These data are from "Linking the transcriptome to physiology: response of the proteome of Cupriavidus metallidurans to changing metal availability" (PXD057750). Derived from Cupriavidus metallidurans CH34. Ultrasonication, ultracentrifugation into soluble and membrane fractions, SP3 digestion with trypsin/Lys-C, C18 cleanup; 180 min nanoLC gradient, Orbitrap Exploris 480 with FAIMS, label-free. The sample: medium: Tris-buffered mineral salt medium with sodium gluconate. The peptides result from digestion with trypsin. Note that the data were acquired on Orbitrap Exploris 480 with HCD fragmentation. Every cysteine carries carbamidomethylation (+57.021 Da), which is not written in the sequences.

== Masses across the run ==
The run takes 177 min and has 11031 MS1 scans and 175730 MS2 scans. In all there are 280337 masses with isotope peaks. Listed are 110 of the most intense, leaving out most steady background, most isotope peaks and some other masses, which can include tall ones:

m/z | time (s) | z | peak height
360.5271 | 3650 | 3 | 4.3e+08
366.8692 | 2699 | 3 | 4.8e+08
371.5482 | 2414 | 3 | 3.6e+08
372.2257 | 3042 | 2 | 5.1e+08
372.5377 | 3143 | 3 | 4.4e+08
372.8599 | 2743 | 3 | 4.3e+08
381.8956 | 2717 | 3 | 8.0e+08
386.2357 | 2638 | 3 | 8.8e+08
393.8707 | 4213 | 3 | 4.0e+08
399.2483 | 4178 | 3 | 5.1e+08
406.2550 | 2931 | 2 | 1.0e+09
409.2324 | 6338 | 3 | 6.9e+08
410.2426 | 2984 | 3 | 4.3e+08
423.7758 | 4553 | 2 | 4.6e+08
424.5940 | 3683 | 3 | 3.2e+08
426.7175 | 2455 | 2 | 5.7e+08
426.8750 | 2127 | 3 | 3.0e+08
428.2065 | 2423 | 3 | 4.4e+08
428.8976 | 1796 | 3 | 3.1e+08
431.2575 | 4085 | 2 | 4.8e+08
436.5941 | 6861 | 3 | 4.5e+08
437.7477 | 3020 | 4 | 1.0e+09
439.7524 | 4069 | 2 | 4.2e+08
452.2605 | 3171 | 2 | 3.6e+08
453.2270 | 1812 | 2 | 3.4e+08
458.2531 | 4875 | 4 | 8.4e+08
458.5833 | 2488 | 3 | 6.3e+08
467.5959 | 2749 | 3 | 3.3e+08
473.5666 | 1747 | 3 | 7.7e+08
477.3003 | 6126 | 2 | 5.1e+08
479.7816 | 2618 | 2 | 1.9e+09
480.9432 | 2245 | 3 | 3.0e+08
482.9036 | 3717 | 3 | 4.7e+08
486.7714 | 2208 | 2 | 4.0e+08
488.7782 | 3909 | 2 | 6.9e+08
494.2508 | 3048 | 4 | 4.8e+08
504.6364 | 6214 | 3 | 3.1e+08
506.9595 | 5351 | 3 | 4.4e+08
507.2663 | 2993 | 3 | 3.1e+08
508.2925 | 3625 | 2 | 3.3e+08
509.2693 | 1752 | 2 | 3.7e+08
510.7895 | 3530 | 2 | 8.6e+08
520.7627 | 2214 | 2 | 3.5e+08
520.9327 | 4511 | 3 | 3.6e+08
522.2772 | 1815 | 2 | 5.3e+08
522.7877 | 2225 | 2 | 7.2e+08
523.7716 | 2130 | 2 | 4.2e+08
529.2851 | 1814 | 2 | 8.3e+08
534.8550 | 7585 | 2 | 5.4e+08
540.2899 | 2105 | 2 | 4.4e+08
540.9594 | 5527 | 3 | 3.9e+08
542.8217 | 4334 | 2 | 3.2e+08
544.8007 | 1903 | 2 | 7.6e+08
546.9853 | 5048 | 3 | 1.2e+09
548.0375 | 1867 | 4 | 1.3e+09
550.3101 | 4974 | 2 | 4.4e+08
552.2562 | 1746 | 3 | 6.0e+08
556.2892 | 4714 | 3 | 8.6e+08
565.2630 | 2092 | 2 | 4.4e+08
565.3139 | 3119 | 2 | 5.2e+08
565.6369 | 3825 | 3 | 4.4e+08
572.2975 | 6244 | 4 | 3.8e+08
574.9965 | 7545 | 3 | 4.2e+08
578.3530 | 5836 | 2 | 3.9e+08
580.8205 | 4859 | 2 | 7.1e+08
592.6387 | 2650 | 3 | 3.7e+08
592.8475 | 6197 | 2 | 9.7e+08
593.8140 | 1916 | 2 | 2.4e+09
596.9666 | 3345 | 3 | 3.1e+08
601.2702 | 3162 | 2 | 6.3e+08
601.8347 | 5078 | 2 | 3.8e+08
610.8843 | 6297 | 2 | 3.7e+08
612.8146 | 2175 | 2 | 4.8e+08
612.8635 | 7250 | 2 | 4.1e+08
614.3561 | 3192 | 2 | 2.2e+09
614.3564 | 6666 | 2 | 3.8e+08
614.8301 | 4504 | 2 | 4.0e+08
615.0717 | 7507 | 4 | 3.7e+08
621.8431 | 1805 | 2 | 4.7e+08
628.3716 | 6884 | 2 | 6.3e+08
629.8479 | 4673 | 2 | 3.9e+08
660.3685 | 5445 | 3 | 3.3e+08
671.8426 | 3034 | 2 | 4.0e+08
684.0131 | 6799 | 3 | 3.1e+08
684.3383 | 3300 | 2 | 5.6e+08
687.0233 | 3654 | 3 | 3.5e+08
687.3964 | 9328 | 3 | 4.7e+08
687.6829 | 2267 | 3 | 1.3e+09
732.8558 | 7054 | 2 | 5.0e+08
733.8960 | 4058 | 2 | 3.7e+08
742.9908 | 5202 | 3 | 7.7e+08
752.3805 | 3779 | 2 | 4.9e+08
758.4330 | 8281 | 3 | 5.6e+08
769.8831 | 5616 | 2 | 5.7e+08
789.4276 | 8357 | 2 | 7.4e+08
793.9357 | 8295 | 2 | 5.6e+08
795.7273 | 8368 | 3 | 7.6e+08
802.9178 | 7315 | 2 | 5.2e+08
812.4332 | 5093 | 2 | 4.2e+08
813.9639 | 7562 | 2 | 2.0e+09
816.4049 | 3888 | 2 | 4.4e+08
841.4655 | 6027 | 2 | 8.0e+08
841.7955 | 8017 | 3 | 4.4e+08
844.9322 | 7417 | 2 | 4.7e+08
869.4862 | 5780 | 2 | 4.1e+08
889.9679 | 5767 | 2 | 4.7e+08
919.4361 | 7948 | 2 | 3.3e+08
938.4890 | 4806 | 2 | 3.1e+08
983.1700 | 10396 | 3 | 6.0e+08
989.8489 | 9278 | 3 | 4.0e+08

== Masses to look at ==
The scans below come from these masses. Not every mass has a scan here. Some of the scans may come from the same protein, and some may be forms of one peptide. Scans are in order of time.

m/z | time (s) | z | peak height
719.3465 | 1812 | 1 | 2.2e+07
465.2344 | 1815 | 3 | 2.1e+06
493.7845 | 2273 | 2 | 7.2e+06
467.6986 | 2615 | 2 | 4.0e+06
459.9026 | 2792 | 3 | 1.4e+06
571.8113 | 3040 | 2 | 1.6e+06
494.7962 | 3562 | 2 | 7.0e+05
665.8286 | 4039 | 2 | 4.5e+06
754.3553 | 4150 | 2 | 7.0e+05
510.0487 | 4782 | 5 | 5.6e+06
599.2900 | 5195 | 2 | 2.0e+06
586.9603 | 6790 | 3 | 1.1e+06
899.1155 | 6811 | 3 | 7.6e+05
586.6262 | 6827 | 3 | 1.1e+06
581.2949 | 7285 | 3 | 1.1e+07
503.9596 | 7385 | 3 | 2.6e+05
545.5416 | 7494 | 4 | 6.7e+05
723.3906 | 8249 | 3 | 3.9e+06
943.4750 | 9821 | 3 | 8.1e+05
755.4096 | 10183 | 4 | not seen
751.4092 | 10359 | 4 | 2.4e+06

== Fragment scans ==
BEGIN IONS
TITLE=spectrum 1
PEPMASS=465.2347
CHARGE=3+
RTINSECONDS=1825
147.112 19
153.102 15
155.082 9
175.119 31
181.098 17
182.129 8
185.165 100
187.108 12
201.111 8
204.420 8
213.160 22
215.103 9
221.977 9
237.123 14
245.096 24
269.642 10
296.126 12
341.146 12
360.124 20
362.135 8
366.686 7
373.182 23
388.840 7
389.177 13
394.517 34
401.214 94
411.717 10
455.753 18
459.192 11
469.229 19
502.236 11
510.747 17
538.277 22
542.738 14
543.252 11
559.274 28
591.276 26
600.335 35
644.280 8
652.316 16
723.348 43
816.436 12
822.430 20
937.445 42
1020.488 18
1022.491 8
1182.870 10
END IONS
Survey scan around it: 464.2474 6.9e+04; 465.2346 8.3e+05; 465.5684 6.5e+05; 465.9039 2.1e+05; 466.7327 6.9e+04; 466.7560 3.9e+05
Rank 1: VLPM(ox)DVANHPER
Est. probability: 99%
Protein: Serine/threonine protein phosphatase (Rmet_0853, Q1LQ37)
Peak assignments: 175.119 y1 | 401.214 y3 | 201.111 y3++ | 538.277 y4 | 269.642 y4++ | 652.316 y5 | 723.348 y6 | 822.430 y7 | 411.717 y7++ | 937.445 y8 | 469.229 y8++ | 542.738 y9++ | 591.276 y10++ | 394.517 y10+++ | 213.160 b2 | 1020.488 y9-CH4SO | 510.747 y9-CH4SO++ | 559.274 y10-CH4SO++ | 185.165 a2 | 187.108 DV-CO internal | 215.103 DV internal | 245.096 PM(ox) internal | 360.124 PM(ox)D internal | 459.192 PM(ox)DV internal

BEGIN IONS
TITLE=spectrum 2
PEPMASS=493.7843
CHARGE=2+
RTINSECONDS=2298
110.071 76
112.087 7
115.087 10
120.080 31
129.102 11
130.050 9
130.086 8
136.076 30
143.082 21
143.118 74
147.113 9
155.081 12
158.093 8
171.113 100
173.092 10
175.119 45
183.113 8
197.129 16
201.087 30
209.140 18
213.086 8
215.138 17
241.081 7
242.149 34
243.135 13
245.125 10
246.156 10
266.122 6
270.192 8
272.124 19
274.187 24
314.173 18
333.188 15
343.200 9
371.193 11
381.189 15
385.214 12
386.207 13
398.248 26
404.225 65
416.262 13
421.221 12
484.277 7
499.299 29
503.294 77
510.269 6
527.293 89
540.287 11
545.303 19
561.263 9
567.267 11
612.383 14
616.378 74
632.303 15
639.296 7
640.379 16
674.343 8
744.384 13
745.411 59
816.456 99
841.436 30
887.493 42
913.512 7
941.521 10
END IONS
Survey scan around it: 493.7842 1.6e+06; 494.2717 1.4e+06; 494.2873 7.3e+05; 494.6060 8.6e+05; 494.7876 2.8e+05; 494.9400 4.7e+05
Rank 1: VAAELVAASR
Est. probability: 99%
Protein: Antibiotic biosynthesis monooxygenase (Rmet_5004, Q1LDB0)
Peak assignments: 175.119 y1 | 333.188 y3 | 404.225 y4 | 503.294 y5 | 616.378 y6 | 816.456 y8 | 887.493 y9 | 171.113 b2 | 242.149 b3 | 371.193 b4 | 484.277 b5 | 158.093 y1-NH3 | 245.125 y2-NH3 | 143.118 a2 | 115.087 AA-CO internal | 143.082 AA internal | 173.092 AE-CO internal | 201.087 AE internal | 215.138 EL-CO internal | 243.135 EL internal | 272.124 AAE internal | 314.173 AEL internal | 112.087 immonium R-NH3
Likely also present: RLQELPGFHQQK/3 at m/z 494.27, with 147.113 y1 | 270.192 b2 | 398.248 b3 | 527.293 b4 | 540.287 y4 | 640.379 b5 | 841.436 y7 | 941.521 b8

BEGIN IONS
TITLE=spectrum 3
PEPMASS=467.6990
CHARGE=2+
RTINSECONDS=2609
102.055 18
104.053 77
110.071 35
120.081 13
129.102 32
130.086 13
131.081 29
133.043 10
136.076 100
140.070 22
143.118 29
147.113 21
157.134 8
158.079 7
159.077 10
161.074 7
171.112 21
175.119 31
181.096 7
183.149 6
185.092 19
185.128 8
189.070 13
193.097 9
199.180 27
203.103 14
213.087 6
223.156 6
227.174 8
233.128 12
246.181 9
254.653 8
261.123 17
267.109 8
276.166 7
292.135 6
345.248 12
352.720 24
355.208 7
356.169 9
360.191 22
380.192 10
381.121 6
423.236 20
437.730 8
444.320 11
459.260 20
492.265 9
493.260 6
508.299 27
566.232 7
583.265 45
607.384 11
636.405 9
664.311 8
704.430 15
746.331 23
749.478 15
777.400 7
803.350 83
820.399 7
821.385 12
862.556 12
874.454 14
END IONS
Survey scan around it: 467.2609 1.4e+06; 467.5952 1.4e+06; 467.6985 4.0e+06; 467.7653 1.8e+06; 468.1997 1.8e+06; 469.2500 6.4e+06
Rank 1: MGYCFTR
Est. probability: 99%
Protein: Serine/threonine protein phosphatase (Rmet_0853, Q1LQ37)
Peak assignments: 175.119 y1 | 276.166 y2 | 423.236 y3 | 583.265 y4 | 292.135 y4++ | 746.331 y5 | 803.350 y6 | 189.070 b2 | 566.232 y4-NH3 | 161.074 a2 | 381.121 GYC internal | 104.053 immonium M | 120.081 immonium F | 133.043 immonium C(cam) | 136.076 immonium Y

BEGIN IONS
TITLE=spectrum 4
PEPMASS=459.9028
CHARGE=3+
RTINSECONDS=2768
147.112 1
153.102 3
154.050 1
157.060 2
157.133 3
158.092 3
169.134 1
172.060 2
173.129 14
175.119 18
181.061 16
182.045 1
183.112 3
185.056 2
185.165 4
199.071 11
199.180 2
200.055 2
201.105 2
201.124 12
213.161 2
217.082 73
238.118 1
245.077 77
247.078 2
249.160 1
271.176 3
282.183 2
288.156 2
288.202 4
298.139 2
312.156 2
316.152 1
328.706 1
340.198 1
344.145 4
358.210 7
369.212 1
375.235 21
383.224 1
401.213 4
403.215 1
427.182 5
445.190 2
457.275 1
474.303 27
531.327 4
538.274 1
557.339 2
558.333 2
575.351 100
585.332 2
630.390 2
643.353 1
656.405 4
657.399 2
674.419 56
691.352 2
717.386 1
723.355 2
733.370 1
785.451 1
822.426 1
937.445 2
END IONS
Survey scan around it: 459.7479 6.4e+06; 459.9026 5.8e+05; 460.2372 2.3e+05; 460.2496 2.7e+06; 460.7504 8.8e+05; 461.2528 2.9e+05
Compared with scan 1, this peptide measures about 16.00 Da lighter. Recurring here: that scan's b2, y1, y3, y4, y6, y7 and y8.
Rank 1: VLPMDVANHPER
Est. probability: 90%
Protein: Serine/threonine protein phosphatase (Rmet_0853, Q1LQ37)
Peak assignments: 175.119 y1 | 401.213 y3 | 538.274 y4 | 723.355 y6 | 822.426 y7 | 937.445 y8 | 213.161 b2 | 158.092 y1-NH3 | 185.165 a2
Likely also present: DEVTVSLR/2 at m/z 459.75, with 245.077 b2 | 288.202 y2 | 344.145 b3 | 375.235 y3 | 445.190 b4 | 474.303 y4 | 575.351 y5 | 674.419 y6

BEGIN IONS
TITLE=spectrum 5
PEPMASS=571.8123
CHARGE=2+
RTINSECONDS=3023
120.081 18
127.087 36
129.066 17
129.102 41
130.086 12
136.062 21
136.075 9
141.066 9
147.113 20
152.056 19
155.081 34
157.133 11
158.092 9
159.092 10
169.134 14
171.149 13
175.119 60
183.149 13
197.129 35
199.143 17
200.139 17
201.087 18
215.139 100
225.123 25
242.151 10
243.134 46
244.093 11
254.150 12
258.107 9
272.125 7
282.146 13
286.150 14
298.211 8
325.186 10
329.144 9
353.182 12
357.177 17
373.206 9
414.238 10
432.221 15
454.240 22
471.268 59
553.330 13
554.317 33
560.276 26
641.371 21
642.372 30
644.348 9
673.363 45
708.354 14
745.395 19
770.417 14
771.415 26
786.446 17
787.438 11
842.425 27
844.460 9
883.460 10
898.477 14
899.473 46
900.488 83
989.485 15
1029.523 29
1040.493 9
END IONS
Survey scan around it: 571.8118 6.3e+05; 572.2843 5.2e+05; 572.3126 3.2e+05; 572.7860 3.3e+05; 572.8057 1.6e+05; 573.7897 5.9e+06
Rank 1: IENLLQQER
Est. probability: 99%
Protein: Serine/threonine protein phosphatase (Rmet_0853, Q1LQ37)
Peak assignments: 175.119 y1 | 432.221 y3 | 560.276 y4 | 673.363 y5 | 786.446 y6 | 900.488 y7 | 1029.523 y8 | 243.134 b2 | 357.177 b3 | 158.092 y1-NH3 | 286.150 y2-H2O | 883.460 y7-NH3 | 225.123 b2-H2O | 215.139 a2

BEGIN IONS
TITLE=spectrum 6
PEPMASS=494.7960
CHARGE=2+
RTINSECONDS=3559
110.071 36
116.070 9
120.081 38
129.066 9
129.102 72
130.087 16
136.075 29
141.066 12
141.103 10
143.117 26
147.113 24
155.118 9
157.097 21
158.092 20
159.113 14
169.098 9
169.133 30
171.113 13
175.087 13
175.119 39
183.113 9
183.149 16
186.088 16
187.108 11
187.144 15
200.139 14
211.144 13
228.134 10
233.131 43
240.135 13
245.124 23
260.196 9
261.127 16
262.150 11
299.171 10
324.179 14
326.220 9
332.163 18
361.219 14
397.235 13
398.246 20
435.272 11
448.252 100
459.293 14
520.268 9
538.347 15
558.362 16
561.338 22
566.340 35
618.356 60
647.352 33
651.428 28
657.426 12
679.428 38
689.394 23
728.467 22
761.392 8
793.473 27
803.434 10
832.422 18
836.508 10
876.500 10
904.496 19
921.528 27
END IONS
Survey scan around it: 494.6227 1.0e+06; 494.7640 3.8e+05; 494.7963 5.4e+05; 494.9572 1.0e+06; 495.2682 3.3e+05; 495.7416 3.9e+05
Rank 1: M(ox)LAVVAQIK
Est. probability: 90%
Protein: Antibiotic biosynthesis monooxygenase (Rmet_5004, Q1LDB0)
Peak assignments: 147.113 y1 | 260.196 y2 | 459.293 y4 | 558.362 y5 | 657.426 y6 | 728.467 y7 | 261.127 b2 | 332.163 b3 | 129.102 y1-H2O | 130.087 y1-NH3 | 233.131 a2

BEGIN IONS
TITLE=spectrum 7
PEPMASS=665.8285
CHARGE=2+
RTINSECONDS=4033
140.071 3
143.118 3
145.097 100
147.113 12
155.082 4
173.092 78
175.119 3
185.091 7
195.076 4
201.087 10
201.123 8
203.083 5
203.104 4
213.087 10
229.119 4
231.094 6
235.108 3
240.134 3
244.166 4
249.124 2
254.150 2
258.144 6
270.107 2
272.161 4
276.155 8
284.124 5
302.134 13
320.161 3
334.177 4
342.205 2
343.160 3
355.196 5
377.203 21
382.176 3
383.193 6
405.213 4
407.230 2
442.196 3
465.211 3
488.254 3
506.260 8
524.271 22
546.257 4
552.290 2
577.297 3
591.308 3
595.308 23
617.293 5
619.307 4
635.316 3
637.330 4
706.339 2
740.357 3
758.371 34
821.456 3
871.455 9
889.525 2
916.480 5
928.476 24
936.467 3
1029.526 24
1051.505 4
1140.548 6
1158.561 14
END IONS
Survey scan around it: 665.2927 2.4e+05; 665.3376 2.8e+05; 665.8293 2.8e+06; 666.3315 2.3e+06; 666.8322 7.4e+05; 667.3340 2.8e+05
Rank 1: TAETGLYAFTEK
Est. probability: 99%
Protein: Antibiotic biosynthesis monooxygenase (Rmet_5004, Q1LDB0)
Peak assignments: 147.113 y1 | 276.155 y2 | 377.203 y3 | 524.271 y4 | 595.308 y5 | 758.371 y6 | 871.455 y7 | 928.476 y8 | 1029.526 y9 | 1158.561 y10 | 173.092 b2 | 302.134 b3 | 258.144 y2-H2O | 506.260 y4-H2O | 577.297 y5-H2O | 740.357 y6-H2O | 1140.548 y10-H2O | 155.082 b2-H2O | 284.124 b3-H2O | 442.196 b5-H2O | 145.097 a2 | 201.087 AE internal | 235.108 YA internal | 249.124 FT internal | 254.150 TGL-H2O internal | 272.161 TGL internal | 320.161 AFT internal | 334.177 GLY internal | 382.176 YAF internal | 405.213 GLYA internal

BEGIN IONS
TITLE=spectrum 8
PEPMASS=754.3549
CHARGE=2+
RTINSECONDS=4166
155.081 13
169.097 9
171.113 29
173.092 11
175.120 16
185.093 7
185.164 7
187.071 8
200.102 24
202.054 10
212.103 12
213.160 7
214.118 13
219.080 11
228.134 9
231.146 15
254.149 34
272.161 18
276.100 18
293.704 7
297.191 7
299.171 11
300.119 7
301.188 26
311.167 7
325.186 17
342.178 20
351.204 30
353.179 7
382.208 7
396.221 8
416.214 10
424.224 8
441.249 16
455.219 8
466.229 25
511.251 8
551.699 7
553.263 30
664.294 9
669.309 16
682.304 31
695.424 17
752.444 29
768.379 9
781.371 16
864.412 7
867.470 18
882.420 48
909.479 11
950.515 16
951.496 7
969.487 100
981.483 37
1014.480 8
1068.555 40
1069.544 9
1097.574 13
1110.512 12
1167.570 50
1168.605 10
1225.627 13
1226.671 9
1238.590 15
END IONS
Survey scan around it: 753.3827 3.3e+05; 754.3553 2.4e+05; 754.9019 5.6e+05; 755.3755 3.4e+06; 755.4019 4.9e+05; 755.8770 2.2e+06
Rank 1: AM(ox)GAFM(ox)DGPPNVLR
Est. probability: 90%
Protein: Antibiotic biosynthesis monooxygenase (Rmet_5004, Q1LDB0)
Peak assignments: 175.120 y1 | 695.424 y6 | 752.444 y7 | 867.470 y8 | 219.080 b2 | 276.100 b3 | 1097.574 y10-CH4SO | 1225.627 y12-CH4SO | 155.081 b2-CH4SO | 212.103 b3-CH4SO

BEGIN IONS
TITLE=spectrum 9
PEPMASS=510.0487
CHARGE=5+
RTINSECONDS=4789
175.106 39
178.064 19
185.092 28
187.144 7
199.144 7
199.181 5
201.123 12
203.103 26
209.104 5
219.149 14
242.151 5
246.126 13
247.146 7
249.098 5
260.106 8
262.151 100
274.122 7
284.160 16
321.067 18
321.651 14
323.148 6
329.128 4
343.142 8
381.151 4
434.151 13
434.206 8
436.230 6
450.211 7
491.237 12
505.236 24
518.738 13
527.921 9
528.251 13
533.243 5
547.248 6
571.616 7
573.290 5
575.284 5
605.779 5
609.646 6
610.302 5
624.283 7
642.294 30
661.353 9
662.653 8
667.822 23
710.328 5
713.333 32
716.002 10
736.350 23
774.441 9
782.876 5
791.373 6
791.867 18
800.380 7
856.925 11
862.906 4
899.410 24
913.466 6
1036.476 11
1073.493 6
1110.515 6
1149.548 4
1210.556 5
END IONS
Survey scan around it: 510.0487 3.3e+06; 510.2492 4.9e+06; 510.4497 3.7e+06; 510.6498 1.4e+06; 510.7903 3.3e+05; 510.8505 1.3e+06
Rank 1: TTVVCCLIQHGQIHWAHAGDSR
Est. probability: 99%
Protein: Serine/threonine protein phosphatase (Rmet_0853, Q1LQ37)
Peak assignments: 262.151 y2 | 434.206 y4 | 505.236 y5 | 642.294 y6 | 321.651 y6++ | 713.333 y7 | 899.410 y8 | 450.211 y8++ | 1036.476 y9 | 518.738 y9++ | 1149.548 y10 | 575.284 y10++ | 667.822 y12++ | 736.350 y13++ | 491.237 y13+++ | 800.380 y14++ | 856.925 y15++ | 571.616 y15+++ | 913.466 y16++ | 662.653 y17+++ | 1073.493 y18++ | 716.002 y18+++ | 203.103 b2 | 791.373 b21+++ | 624.283 y6-H2O | 791.867 y14-NH3++ | 185.092 b2-H2O | 284.160 b3-H2O | 175.106 a2 | 199.144 VV internal | 201.123 TV internal | 209.104 AH internal | 242.151 IQ internal | 246.126 CL-CO internal | 260.106 VC internal | 274.122 CL internal | 321.067 CC internal | 323.148 QHG internal | 381.151 HAGD internal | 434.151 CCL internal | 436.230 IQHG internal

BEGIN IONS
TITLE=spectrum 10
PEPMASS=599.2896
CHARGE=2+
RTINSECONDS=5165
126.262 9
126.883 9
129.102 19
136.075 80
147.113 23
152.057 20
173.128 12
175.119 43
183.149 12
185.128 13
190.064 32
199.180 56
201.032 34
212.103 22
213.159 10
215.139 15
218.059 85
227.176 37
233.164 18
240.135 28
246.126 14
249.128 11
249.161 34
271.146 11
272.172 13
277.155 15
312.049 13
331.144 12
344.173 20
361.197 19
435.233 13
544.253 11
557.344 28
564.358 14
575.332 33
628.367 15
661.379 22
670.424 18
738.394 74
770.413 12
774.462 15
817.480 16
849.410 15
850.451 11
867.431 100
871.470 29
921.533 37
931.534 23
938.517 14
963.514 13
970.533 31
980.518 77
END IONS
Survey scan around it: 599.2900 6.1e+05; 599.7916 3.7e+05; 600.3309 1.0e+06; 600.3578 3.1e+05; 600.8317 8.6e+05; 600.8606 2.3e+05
Rank 1: GCLEYTLWR
Est. probability: 99%
Protein: Antibiotic biosynthesis monooxygenase (Rmet_5004, Q1LDB0)
Peak assignments: 175.119 y1 | 361.197 y2 | 575.332 y4 | 738.394 y5 | 867.431 y6 | 980.518 y7 | 218.059 b2 | 331.144 b3 | 344.173 y2-NH3 | 190.064 a2 | 215.139 TL internal | 136.075 immonium Y

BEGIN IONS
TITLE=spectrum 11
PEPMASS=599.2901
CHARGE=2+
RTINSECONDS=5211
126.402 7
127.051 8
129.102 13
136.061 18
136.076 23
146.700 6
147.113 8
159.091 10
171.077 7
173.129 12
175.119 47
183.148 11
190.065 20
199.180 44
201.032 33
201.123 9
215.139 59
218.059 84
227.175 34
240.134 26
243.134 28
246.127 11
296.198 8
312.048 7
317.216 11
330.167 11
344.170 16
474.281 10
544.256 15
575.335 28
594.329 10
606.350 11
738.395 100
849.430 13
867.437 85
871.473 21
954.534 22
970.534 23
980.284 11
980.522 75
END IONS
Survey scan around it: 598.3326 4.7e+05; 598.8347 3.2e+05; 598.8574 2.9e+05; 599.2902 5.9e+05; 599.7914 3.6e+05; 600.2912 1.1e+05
The same precursor as scan 10. Shared peaks include that scan's b2, y1, y4, y5, y6 and y7.
Rank 1: GCLEYTLWR
Est. probability: 99%
Protein: Antibiotic biosynthesis monooxygenase (Rmet_5004, Q1LDB0)
Peak assignments: 175.119 y1 | 474.281 y3 | 575.335 y4 | 738.395 y5 | 867.437 y6 | 980.522 y7 | 218.059 b2 | 344.170 y2-NH3 | 849.430 y6-H2O | 190.065 a2 | 215.139 TL internal | 243.134 LE internal | 136.076 immonium Y | 159.091 immonium W

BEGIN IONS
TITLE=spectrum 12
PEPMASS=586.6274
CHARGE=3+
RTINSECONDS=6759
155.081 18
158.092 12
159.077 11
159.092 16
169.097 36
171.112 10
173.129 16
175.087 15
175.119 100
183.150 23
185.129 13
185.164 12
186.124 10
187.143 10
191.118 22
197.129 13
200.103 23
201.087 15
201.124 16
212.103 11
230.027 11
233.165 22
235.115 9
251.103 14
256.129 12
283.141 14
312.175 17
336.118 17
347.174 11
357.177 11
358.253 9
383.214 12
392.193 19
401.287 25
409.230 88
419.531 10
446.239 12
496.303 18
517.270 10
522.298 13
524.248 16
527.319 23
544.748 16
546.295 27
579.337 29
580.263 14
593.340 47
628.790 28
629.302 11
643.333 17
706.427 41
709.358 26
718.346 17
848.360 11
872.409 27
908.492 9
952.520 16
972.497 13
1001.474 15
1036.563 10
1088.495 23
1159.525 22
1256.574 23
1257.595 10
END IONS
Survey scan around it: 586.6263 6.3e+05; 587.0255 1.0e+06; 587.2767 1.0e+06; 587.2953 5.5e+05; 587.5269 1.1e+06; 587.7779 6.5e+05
Rank 1: NPADFLQDTIM(ox)LAHR
Est. probability: 99%
Protein: Serine/threonine protein phosphatase (Rmet_0853, Q1LQ37)
Peak assignments: 175.119 y1 | 312.175 y2 | 383.214 y3 | 496.303 y4 | 643.333 y5 | 972.497 y8 | 212.103 b2 | 283.141 b3 | 158.092 y1-NH3 | 579.337 y5-CH4SO | 908.492 y8-CH4SO
Likely also present: GAAFFIDYGFPASEYYHPHR/4 at m/z 587.03, with 200.103 b3 | 347.174 b4 | 409.230 y3 | 1088.495 y8 | 1159.525 y9 | 1256.574 y10 | 1257.595 b12

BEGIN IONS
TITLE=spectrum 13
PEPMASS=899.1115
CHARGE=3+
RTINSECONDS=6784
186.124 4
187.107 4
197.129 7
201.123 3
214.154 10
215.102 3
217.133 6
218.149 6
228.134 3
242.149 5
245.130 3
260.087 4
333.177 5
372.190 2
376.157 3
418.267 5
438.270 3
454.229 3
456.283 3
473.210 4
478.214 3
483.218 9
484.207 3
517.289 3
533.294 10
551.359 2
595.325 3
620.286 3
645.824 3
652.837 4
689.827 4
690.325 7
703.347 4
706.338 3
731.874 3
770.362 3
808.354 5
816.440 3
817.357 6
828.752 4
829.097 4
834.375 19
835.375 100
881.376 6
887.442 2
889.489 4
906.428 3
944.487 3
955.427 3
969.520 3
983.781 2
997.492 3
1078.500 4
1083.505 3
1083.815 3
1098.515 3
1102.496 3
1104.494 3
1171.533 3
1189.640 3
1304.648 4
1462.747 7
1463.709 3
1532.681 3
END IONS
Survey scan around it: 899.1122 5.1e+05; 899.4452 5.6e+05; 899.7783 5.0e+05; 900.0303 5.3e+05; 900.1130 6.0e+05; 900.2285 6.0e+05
Rank 1: no confident match

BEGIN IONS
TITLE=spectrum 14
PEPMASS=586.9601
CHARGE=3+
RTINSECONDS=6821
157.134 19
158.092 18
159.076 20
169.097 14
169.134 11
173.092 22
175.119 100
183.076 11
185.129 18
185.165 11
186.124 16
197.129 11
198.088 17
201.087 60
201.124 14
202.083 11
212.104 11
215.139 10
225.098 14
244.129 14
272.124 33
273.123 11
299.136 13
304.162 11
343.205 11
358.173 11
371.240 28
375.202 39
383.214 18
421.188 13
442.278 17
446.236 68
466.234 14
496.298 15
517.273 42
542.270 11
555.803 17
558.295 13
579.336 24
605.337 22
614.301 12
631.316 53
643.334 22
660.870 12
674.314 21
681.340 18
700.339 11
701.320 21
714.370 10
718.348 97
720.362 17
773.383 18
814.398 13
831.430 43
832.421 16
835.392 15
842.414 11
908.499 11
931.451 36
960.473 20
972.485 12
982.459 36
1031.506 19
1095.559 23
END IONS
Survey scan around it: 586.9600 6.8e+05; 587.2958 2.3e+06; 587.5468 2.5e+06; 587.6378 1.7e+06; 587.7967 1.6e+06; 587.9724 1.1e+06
Rank 1: NPADFLQDTIM(ox)LAHR isolated at M+1
Est. probability: 70%
Protein: Serine/threonine protein phosphatase (Rmet_0853, Q1LQ37), if the peptide is right
Peak assignments: 175.119 y1 | 383.214 y3 | 496.298 y4 | 643.334 y5 | 972.485 y8 | 212.104 b2 | 158.092 y1-NH3 | 579.336 y5-CH4SO | 908.499 y8-CH4SO | 542.270 y9-NH3++

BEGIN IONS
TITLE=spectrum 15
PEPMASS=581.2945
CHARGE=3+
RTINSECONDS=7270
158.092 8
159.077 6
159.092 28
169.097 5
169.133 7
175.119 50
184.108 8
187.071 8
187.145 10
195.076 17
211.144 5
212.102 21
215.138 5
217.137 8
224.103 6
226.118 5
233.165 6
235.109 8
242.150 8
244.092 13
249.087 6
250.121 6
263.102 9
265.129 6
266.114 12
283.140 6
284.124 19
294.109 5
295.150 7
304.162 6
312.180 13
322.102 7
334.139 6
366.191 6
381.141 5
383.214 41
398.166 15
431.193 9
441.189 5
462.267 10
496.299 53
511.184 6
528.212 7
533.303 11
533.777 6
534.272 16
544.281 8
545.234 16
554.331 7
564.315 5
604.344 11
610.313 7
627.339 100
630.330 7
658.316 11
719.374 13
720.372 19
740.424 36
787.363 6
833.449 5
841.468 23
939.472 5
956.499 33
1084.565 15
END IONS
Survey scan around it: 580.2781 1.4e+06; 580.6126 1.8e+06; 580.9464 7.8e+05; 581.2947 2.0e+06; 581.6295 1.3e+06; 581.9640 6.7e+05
Compared with scan 12, this peptide measures about 16.00 Da lighter. The peaks in common include scan 12's b2, b3, y1, y2, y3 and y4. Moved by the same mass: that scan's y5 to 627.339, y8 to 956.499.
Rank 1: NPADFLQDTIMLAHR
Est. probability: 99%
Protein: Serine/threonine protein phosphatase (Rmet_0853, Q1LQ37)
Peak assignments: 175.119 y1 | 312.180 y2 | 383.214 y3 | 496.299 y4 | 627.339 y5 | 740.424 y6 | 841.468 y7 | 956.499 y8 | 1084.565 y9 | 212.102 b2 | 283.140 b3 | 398.166 b4 | 545.234 b5 | 658.316 b6 | 158.092 y1-NH3 | 295.150 y2-NH3 | 366.191 y3-NH3 | 610.313 y5-NH3 | 939.472 y8-NH3 | 533.777 y9-H2O++ | 534.272 y9-NH3++ | 195.076 b2-NH3 | 265.129 b3-H2O | 266.114 b3-NH3 | 381.141 b4-NH3 | 528.212 b5-NH3 | 184.108 a2 | 159.077 AD-CO internal | 169.097 PA internal | 187.071 AD internal | 187.145 TI-CO internal | 215.138 TI internal | 235.109 DF-CO internal | 242.150 LQ internal | 244.092 QD internal | 263.102 DF internal | 284.124 PAD internal | 334.139 ADF internal | 431.193 PADF internal

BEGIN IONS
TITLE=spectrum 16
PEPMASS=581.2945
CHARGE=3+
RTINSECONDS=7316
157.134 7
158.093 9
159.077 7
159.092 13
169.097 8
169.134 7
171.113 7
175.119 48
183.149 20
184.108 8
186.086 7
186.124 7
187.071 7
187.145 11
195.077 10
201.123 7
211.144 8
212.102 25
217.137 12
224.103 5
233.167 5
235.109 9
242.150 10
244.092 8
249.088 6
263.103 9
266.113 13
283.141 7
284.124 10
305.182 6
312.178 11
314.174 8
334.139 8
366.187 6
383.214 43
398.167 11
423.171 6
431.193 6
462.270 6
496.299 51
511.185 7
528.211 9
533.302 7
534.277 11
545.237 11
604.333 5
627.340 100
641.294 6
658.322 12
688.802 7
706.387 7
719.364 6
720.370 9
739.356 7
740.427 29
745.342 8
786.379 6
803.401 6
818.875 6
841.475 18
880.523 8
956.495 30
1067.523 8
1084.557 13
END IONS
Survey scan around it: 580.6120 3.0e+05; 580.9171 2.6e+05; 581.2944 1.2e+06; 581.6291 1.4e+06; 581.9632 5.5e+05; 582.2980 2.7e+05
The same precursor as scan 15. Recurring here: that scan's y2, y3, y4, y5, y6, y7, y8 and y9.
Rank 1: NPADFLQDTIMLAHR
Est. probability: 99%
Protein: Serine/threonine protein phosphatase (Rmet_0853, Q1LQ37)
Peak assignments: 175.119 y1 | 312.178 y2 | 383.214 y3 | 496.299 y4 | 627.340 y5 | 314.174 y5++ | 740.427 y6 | 841.475 y7 | 956.495 y8 | 1084.557 y9 | 212.102 b2 | 283.141 b3 | 398.167 b4 | 545.237 b5 | 658.322 b6 | 786.379 b7 | 158.093 y1-NH3 | 366.187 y3-NH3 | 1067.523 y9-NH3 | 195.077 b2-NH3 | 266.113 b3-NH3 | 528.211 b5-NH3 | 641.294 b6-NH3 | 184.108 a2 | 159.077 AD-CO internal | 169.097 PA internal | 187.071 AD internal | 235.109 DF-CO internal | 242.150 LQ internal | 244.092 QD internal | 263.103 DF internal | 284.124 PAD internal | 334.139 ADF internal | 431.193 PADF internal

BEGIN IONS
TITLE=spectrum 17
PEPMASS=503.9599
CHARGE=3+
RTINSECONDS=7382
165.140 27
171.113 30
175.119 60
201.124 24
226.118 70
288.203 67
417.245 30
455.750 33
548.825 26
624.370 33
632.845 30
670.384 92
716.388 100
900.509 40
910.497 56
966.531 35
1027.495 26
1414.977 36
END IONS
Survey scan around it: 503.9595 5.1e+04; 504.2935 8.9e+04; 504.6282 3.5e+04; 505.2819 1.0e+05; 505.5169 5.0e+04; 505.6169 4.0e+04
Rank 1: unidentified

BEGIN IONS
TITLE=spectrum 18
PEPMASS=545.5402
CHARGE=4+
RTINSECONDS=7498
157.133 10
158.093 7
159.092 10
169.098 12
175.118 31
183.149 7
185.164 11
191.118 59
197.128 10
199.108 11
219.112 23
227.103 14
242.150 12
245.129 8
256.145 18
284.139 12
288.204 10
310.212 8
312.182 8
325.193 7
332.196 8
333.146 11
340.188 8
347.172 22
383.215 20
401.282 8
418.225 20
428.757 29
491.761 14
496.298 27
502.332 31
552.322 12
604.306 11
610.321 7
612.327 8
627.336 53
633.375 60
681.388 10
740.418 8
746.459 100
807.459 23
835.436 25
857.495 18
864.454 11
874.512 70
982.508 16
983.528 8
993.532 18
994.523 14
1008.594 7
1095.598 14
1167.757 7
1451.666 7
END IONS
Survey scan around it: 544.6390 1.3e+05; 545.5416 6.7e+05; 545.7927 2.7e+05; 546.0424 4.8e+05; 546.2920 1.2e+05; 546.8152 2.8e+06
Compared with scan 15, this peptide measures about 437.27 Da heavier. Recurring here: scan 15's y1, y2, y3, y4, y5 and y6. Moved by the same mass: scan 15's b4 to 835.436 (b8 here), b5 to 982.508 (b9 here), b6 to 1095.598 (b10 here).
Rank 1: PAIRNPADFLQDTIMLAHR
Est. probability: 99%
Protein: Serine/threonine protein phosphatase (Rmet_0853, Q1LQ37)
Peak assignments: 175.118 y1 | 312.182 y2 | 383.215 y3 | 496.298 y4 | 627.336 y5 | 740.418 y6 | 169.098 b2 | 552.322 b5 | 325.193 b6++ | 835.436 b8 | 418.225 b8++ | 982.508 b9 | 491.761 b9++ | 1095.598 b10 | 612.327 b11++ | 158.093 y1-NH3 | 610.321 y5-NH3 | 994.523 b18-NH3++

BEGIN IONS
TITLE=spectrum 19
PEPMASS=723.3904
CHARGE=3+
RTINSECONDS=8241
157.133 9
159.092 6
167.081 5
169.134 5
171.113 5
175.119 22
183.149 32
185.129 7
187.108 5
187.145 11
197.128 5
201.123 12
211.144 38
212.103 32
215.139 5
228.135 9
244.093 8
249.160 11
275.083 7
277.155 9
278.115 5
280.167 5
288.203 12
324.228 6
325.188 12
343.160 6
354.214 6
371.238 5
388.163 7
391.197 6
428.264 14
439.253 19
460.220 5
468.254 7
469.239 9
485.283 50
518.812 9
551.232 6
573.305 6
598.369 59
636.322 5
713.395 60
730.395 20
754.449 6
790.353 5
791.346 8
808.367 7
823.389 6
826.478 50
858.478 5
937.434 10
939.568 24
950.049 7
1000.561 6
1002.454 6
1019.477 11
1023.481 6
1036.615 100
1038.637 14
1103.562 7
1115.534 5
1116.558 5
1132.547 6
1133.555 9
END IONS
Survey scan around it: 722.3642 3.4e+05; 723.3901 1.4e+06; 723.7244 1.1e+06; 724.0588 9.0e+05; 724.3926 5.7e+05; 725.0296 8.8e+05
Rank 1: LYNCLGSPNLPLIDIGGPVR
Est. probability: 99%
Protein: Serine/threonine protein phosphatase (Rmet_0853, Q1LQ37)
Peak assignments: 175.119 y1 | 371.238 y3 | 428.264 y4 | 485.283 y5 | 598.369 y6 | 713.395 y7 | 826.478 y8 | 939.568 y9 | 1036.615 y10 | 518.812 y10++ | 277.155 b2 | 391.197 b3 | 551.232 b4 | 808.367 b7 | 1132.547 b10 | 354.214 y3-NH3 | 468.254 y5-NH3 | 790.353 b7-H2O | 791.346 b7-NH3 | 249.160 a2 | 169.134 PV-CO internal | 171.113 LG internal | 183.149 LP-CO internal | 197.128 PV internal | 211.144 LP internal | 212.103 PN internal | 228.135 NL internal | 275.083 NC internal | 278.115 YN internal | 324.228 LPL internal | 325.188 PNL internal | 343.160 DIGG internal | 388.163 NCL internal | 439.253 PLID internal

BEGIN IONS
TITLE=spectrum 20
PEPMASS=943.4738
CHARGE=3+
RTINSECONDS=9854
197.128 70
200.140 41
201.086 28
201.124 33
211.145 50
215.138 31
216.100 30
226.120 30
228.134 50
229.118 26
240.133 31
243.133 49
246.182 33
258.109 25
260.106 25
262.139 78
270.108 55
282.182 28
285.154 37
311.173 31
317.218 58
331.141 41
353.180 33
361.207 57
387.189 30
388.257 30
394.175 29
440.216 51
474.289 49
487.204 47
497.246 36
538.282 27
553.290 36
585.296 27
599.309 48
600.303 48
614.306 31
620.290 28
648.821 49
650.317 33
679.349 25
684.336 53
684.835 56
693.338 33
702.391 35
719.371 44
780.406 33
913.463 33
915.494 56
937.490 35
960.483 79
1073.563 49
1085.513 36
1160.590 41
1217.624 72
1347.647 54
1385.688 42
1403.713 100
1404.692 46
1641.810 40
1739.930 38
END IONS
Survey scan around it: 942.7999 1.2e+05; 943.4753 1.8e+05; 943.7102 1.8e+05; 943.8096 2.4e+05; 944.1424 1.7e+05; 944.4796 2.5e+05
Rank 1: LNPGDVALLCSDGLWGSLEEDIIVDK
Est. probability: 90%
Protein: Serine/threonine protein phosphatase (Rmet_0853, Q1LQ37)
Peak assignments: 262.139 y2 | 361.207 y3 | 474.289 y4 | 702.391 y6 | 960.483 y8 | 1073.563 y9 | 1160.590 y10 | 1217.624 y11 | 1403.713 y12 | 228.134 b2 | 600.303 y11-H2O++ | 1385.688 y12-H2O | 693.338 y12-H2O++ | 650.317 b7-NH3 | 200.140 a2 | 270.108 PGD internal | 331.141 WGS internal | 487.204 LEED internal

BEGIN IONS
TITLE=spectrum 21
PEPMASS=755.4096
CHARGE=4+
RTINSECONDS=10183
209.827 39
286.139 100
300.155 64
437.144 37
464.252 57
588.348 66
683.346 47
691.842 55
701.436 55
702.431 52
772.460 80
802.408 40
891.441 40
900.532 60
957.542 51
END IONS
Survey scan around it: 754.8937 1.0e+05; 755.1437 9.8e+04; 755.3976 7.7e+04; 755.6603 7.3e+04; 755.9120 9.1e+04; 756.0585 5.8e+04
Rank 1: DALLM(ox)VLADGLGGHALGEVAAQQALQTLAR
Est. probability: 60%
Protein: Serine/threonine protein phosphatase (Rmet_0853, Q1LQ37), if the peptide is right
Peak assignments: 588.348 y5 | 701.436 y6 | 772.460 y7 | 900.532 y8 | 300.155 b3 | 286.139 DGL internal

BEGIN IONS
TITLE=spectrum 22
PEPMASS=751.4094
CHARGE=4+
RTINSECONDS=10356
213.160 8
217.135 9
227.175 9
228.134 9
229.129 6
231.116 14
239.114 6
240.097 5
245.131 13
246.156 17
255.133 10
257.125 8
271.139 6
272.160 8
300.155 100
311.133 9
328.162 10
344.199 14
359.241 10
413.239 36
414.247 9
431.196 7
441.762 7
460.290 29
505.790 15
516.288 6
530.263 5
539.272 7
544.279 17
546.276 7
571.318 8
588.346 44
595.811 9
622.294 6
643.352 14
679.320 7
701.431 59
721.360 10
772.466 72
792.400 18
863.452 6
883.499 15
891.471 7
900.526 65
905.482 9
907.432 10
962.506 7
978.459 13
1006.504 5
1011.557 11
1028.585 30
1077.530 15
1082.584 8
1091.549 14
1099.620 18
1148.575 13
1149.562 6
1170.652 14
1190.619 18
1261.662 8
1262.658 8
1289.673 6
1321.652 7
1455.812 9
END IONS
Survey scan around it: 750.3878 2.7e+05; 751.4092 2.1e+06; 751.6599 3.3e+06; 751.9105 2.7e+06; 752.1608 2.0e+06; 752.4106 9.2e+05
Rank 1: DALLMVLADGLGGHALGEVAAQQALQTLAR
Est. probability: 99%
Protein: Serine/threonine protein phosphatase (Rmet_0853, Q1LQ37)
Peak assignments: 246.156 y2 | 359.241 y3 | 460.290 y4 | 588.346 y5 | 701.431 y6 | 772.466 y7 | 900.526 y8 | 1028.585 y9 | 1099.620 y10 | 1170.652 y11 | 300.155 b3 | 413.239 b4 | 544.279 b5 | 643.352 b6 | 229.129 y2-NH3 | 571.318 y5-NH3 | 883.499 y8-NH3 | 441.762 y8-H2O++ | 1011.557 y9-NH3 | 505.790 y9-H2O++ | 1082.584 y10-NH3 | 272.160 a3 | 516.288 a5 | 213.160 VL internal | 217.135 LM-CO internal | 227.175 LL internal | 228.134 GLG internal | 231.116 MV internal | 245.131 LM internal | 257.125 QQ internal | 271.139 AAQ internal | 328.162 AQQ internal | 344.199 LMV internal

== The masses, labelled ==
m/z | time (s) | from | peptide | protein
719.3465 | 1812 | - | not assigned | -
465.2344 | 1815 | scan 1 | VLPM(ox)DVANHPER | Serine/threonine protein phosphatase (Q1LQ37)
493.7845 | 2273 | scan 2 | VAAELVAASR | Antibiotic biosynthesis monooxygenase (Q1LDB0)
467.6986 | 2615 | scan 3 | MGYCFTR | Serine/threonine protein phosphatase (Q1LQ37)
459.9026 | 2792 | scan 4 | VLPMDVANHPER | Serine/threonine protein phosphatase (Q1LQ37)
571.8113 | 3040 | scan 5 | IENLLQQER | Serine/threonine protein phosphatase (Q1LQ37)
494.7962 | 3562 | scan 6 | M(ox)LAVVAQIK | Antibiotic biosynthesis monooxygenase (Q1LDB0)
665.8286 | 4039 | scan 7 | TAETGLYAFTEK | Antibiotic biosynthesis monooxygenase (Q1LDB0)
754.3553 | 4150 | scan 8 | AM(ox)GAFM(ox)DGPPNVLR | Antibiotic biosynthesis monooxygenase (Q1LDB0)
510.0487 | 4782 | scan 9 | TTVVCCLIQHGQIHWAHAGDSR | Serine/threonine protein phosphatase (Q1LQ37)
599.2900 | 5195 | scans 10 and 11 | GCLEYTLWR | Antibiotic biosynthesis monooxygenase (Q1LDB0)
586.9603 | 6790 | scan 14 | NPADFLQDTIM(ox)LAHR isolated at M+1 (uncertain) | Serine/threonine protein phosphatase (Q1LQ37), if the peptide is right
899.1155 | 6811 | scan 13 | not assigned | -
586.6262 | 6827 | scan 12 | NPADFLQDTIM(ox)LAHR | Serine/threonine protein phosphatase (Q1LQ37)
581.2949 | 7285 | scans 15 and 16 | NPADFLQDTIMLAHR | Serine/threonine protein phosphatase (Q1LQ37)
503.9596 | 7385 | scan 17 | not assigned | -
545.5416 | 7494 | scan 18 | PAIRNPADFLQDTIMLAHR | Serine/threonine protein phosphatase (Q1LQ37)
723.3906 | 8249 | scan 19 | LYNCLGSPNLPLIDIGGPVR | Serine/threonine protein phosphatase (Q1LQ37)
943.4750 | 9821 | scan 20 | LNPGDVALLCSDGLWGSLEEDIIVDK | Serine/threonine protein phosphatase (Q1LQ37)
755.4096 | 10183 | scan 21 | DALLM(ox)VLADGLGGHALGEVAAQQALQTLAR (uncertain) | Serine/threonine protein phosphatase (Q1LQ37), if the peptide is right
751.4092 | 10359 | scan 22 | DALLMVLADGLGGHALGEVAAQQALQTLAR | Serine/threonine protein phosphatase (Q1LQ37)

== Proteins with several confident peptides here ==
- Scans 1, 3, 4, 5, 9, 12, 15, 16, 18, 19, 20 and 22: 9 peptides of Serine/threonine protein phosphatase (Rmet_0853, Q1LQ37). These scans cover residues 21-57, 65-83, 100-121, 140-160 and 163-208 of its 304 residues. Scans 14 and 21 may belong here too.
- Scans 2, 6, 7, 8, 10 and 11: 5 peptides of Antibiotic biosynthesis monooxygenase (Rmet_5004, Q1LDB0). These scans cover residues 1-9, 21-30, 34-54 and 76-89 of its 93 residues.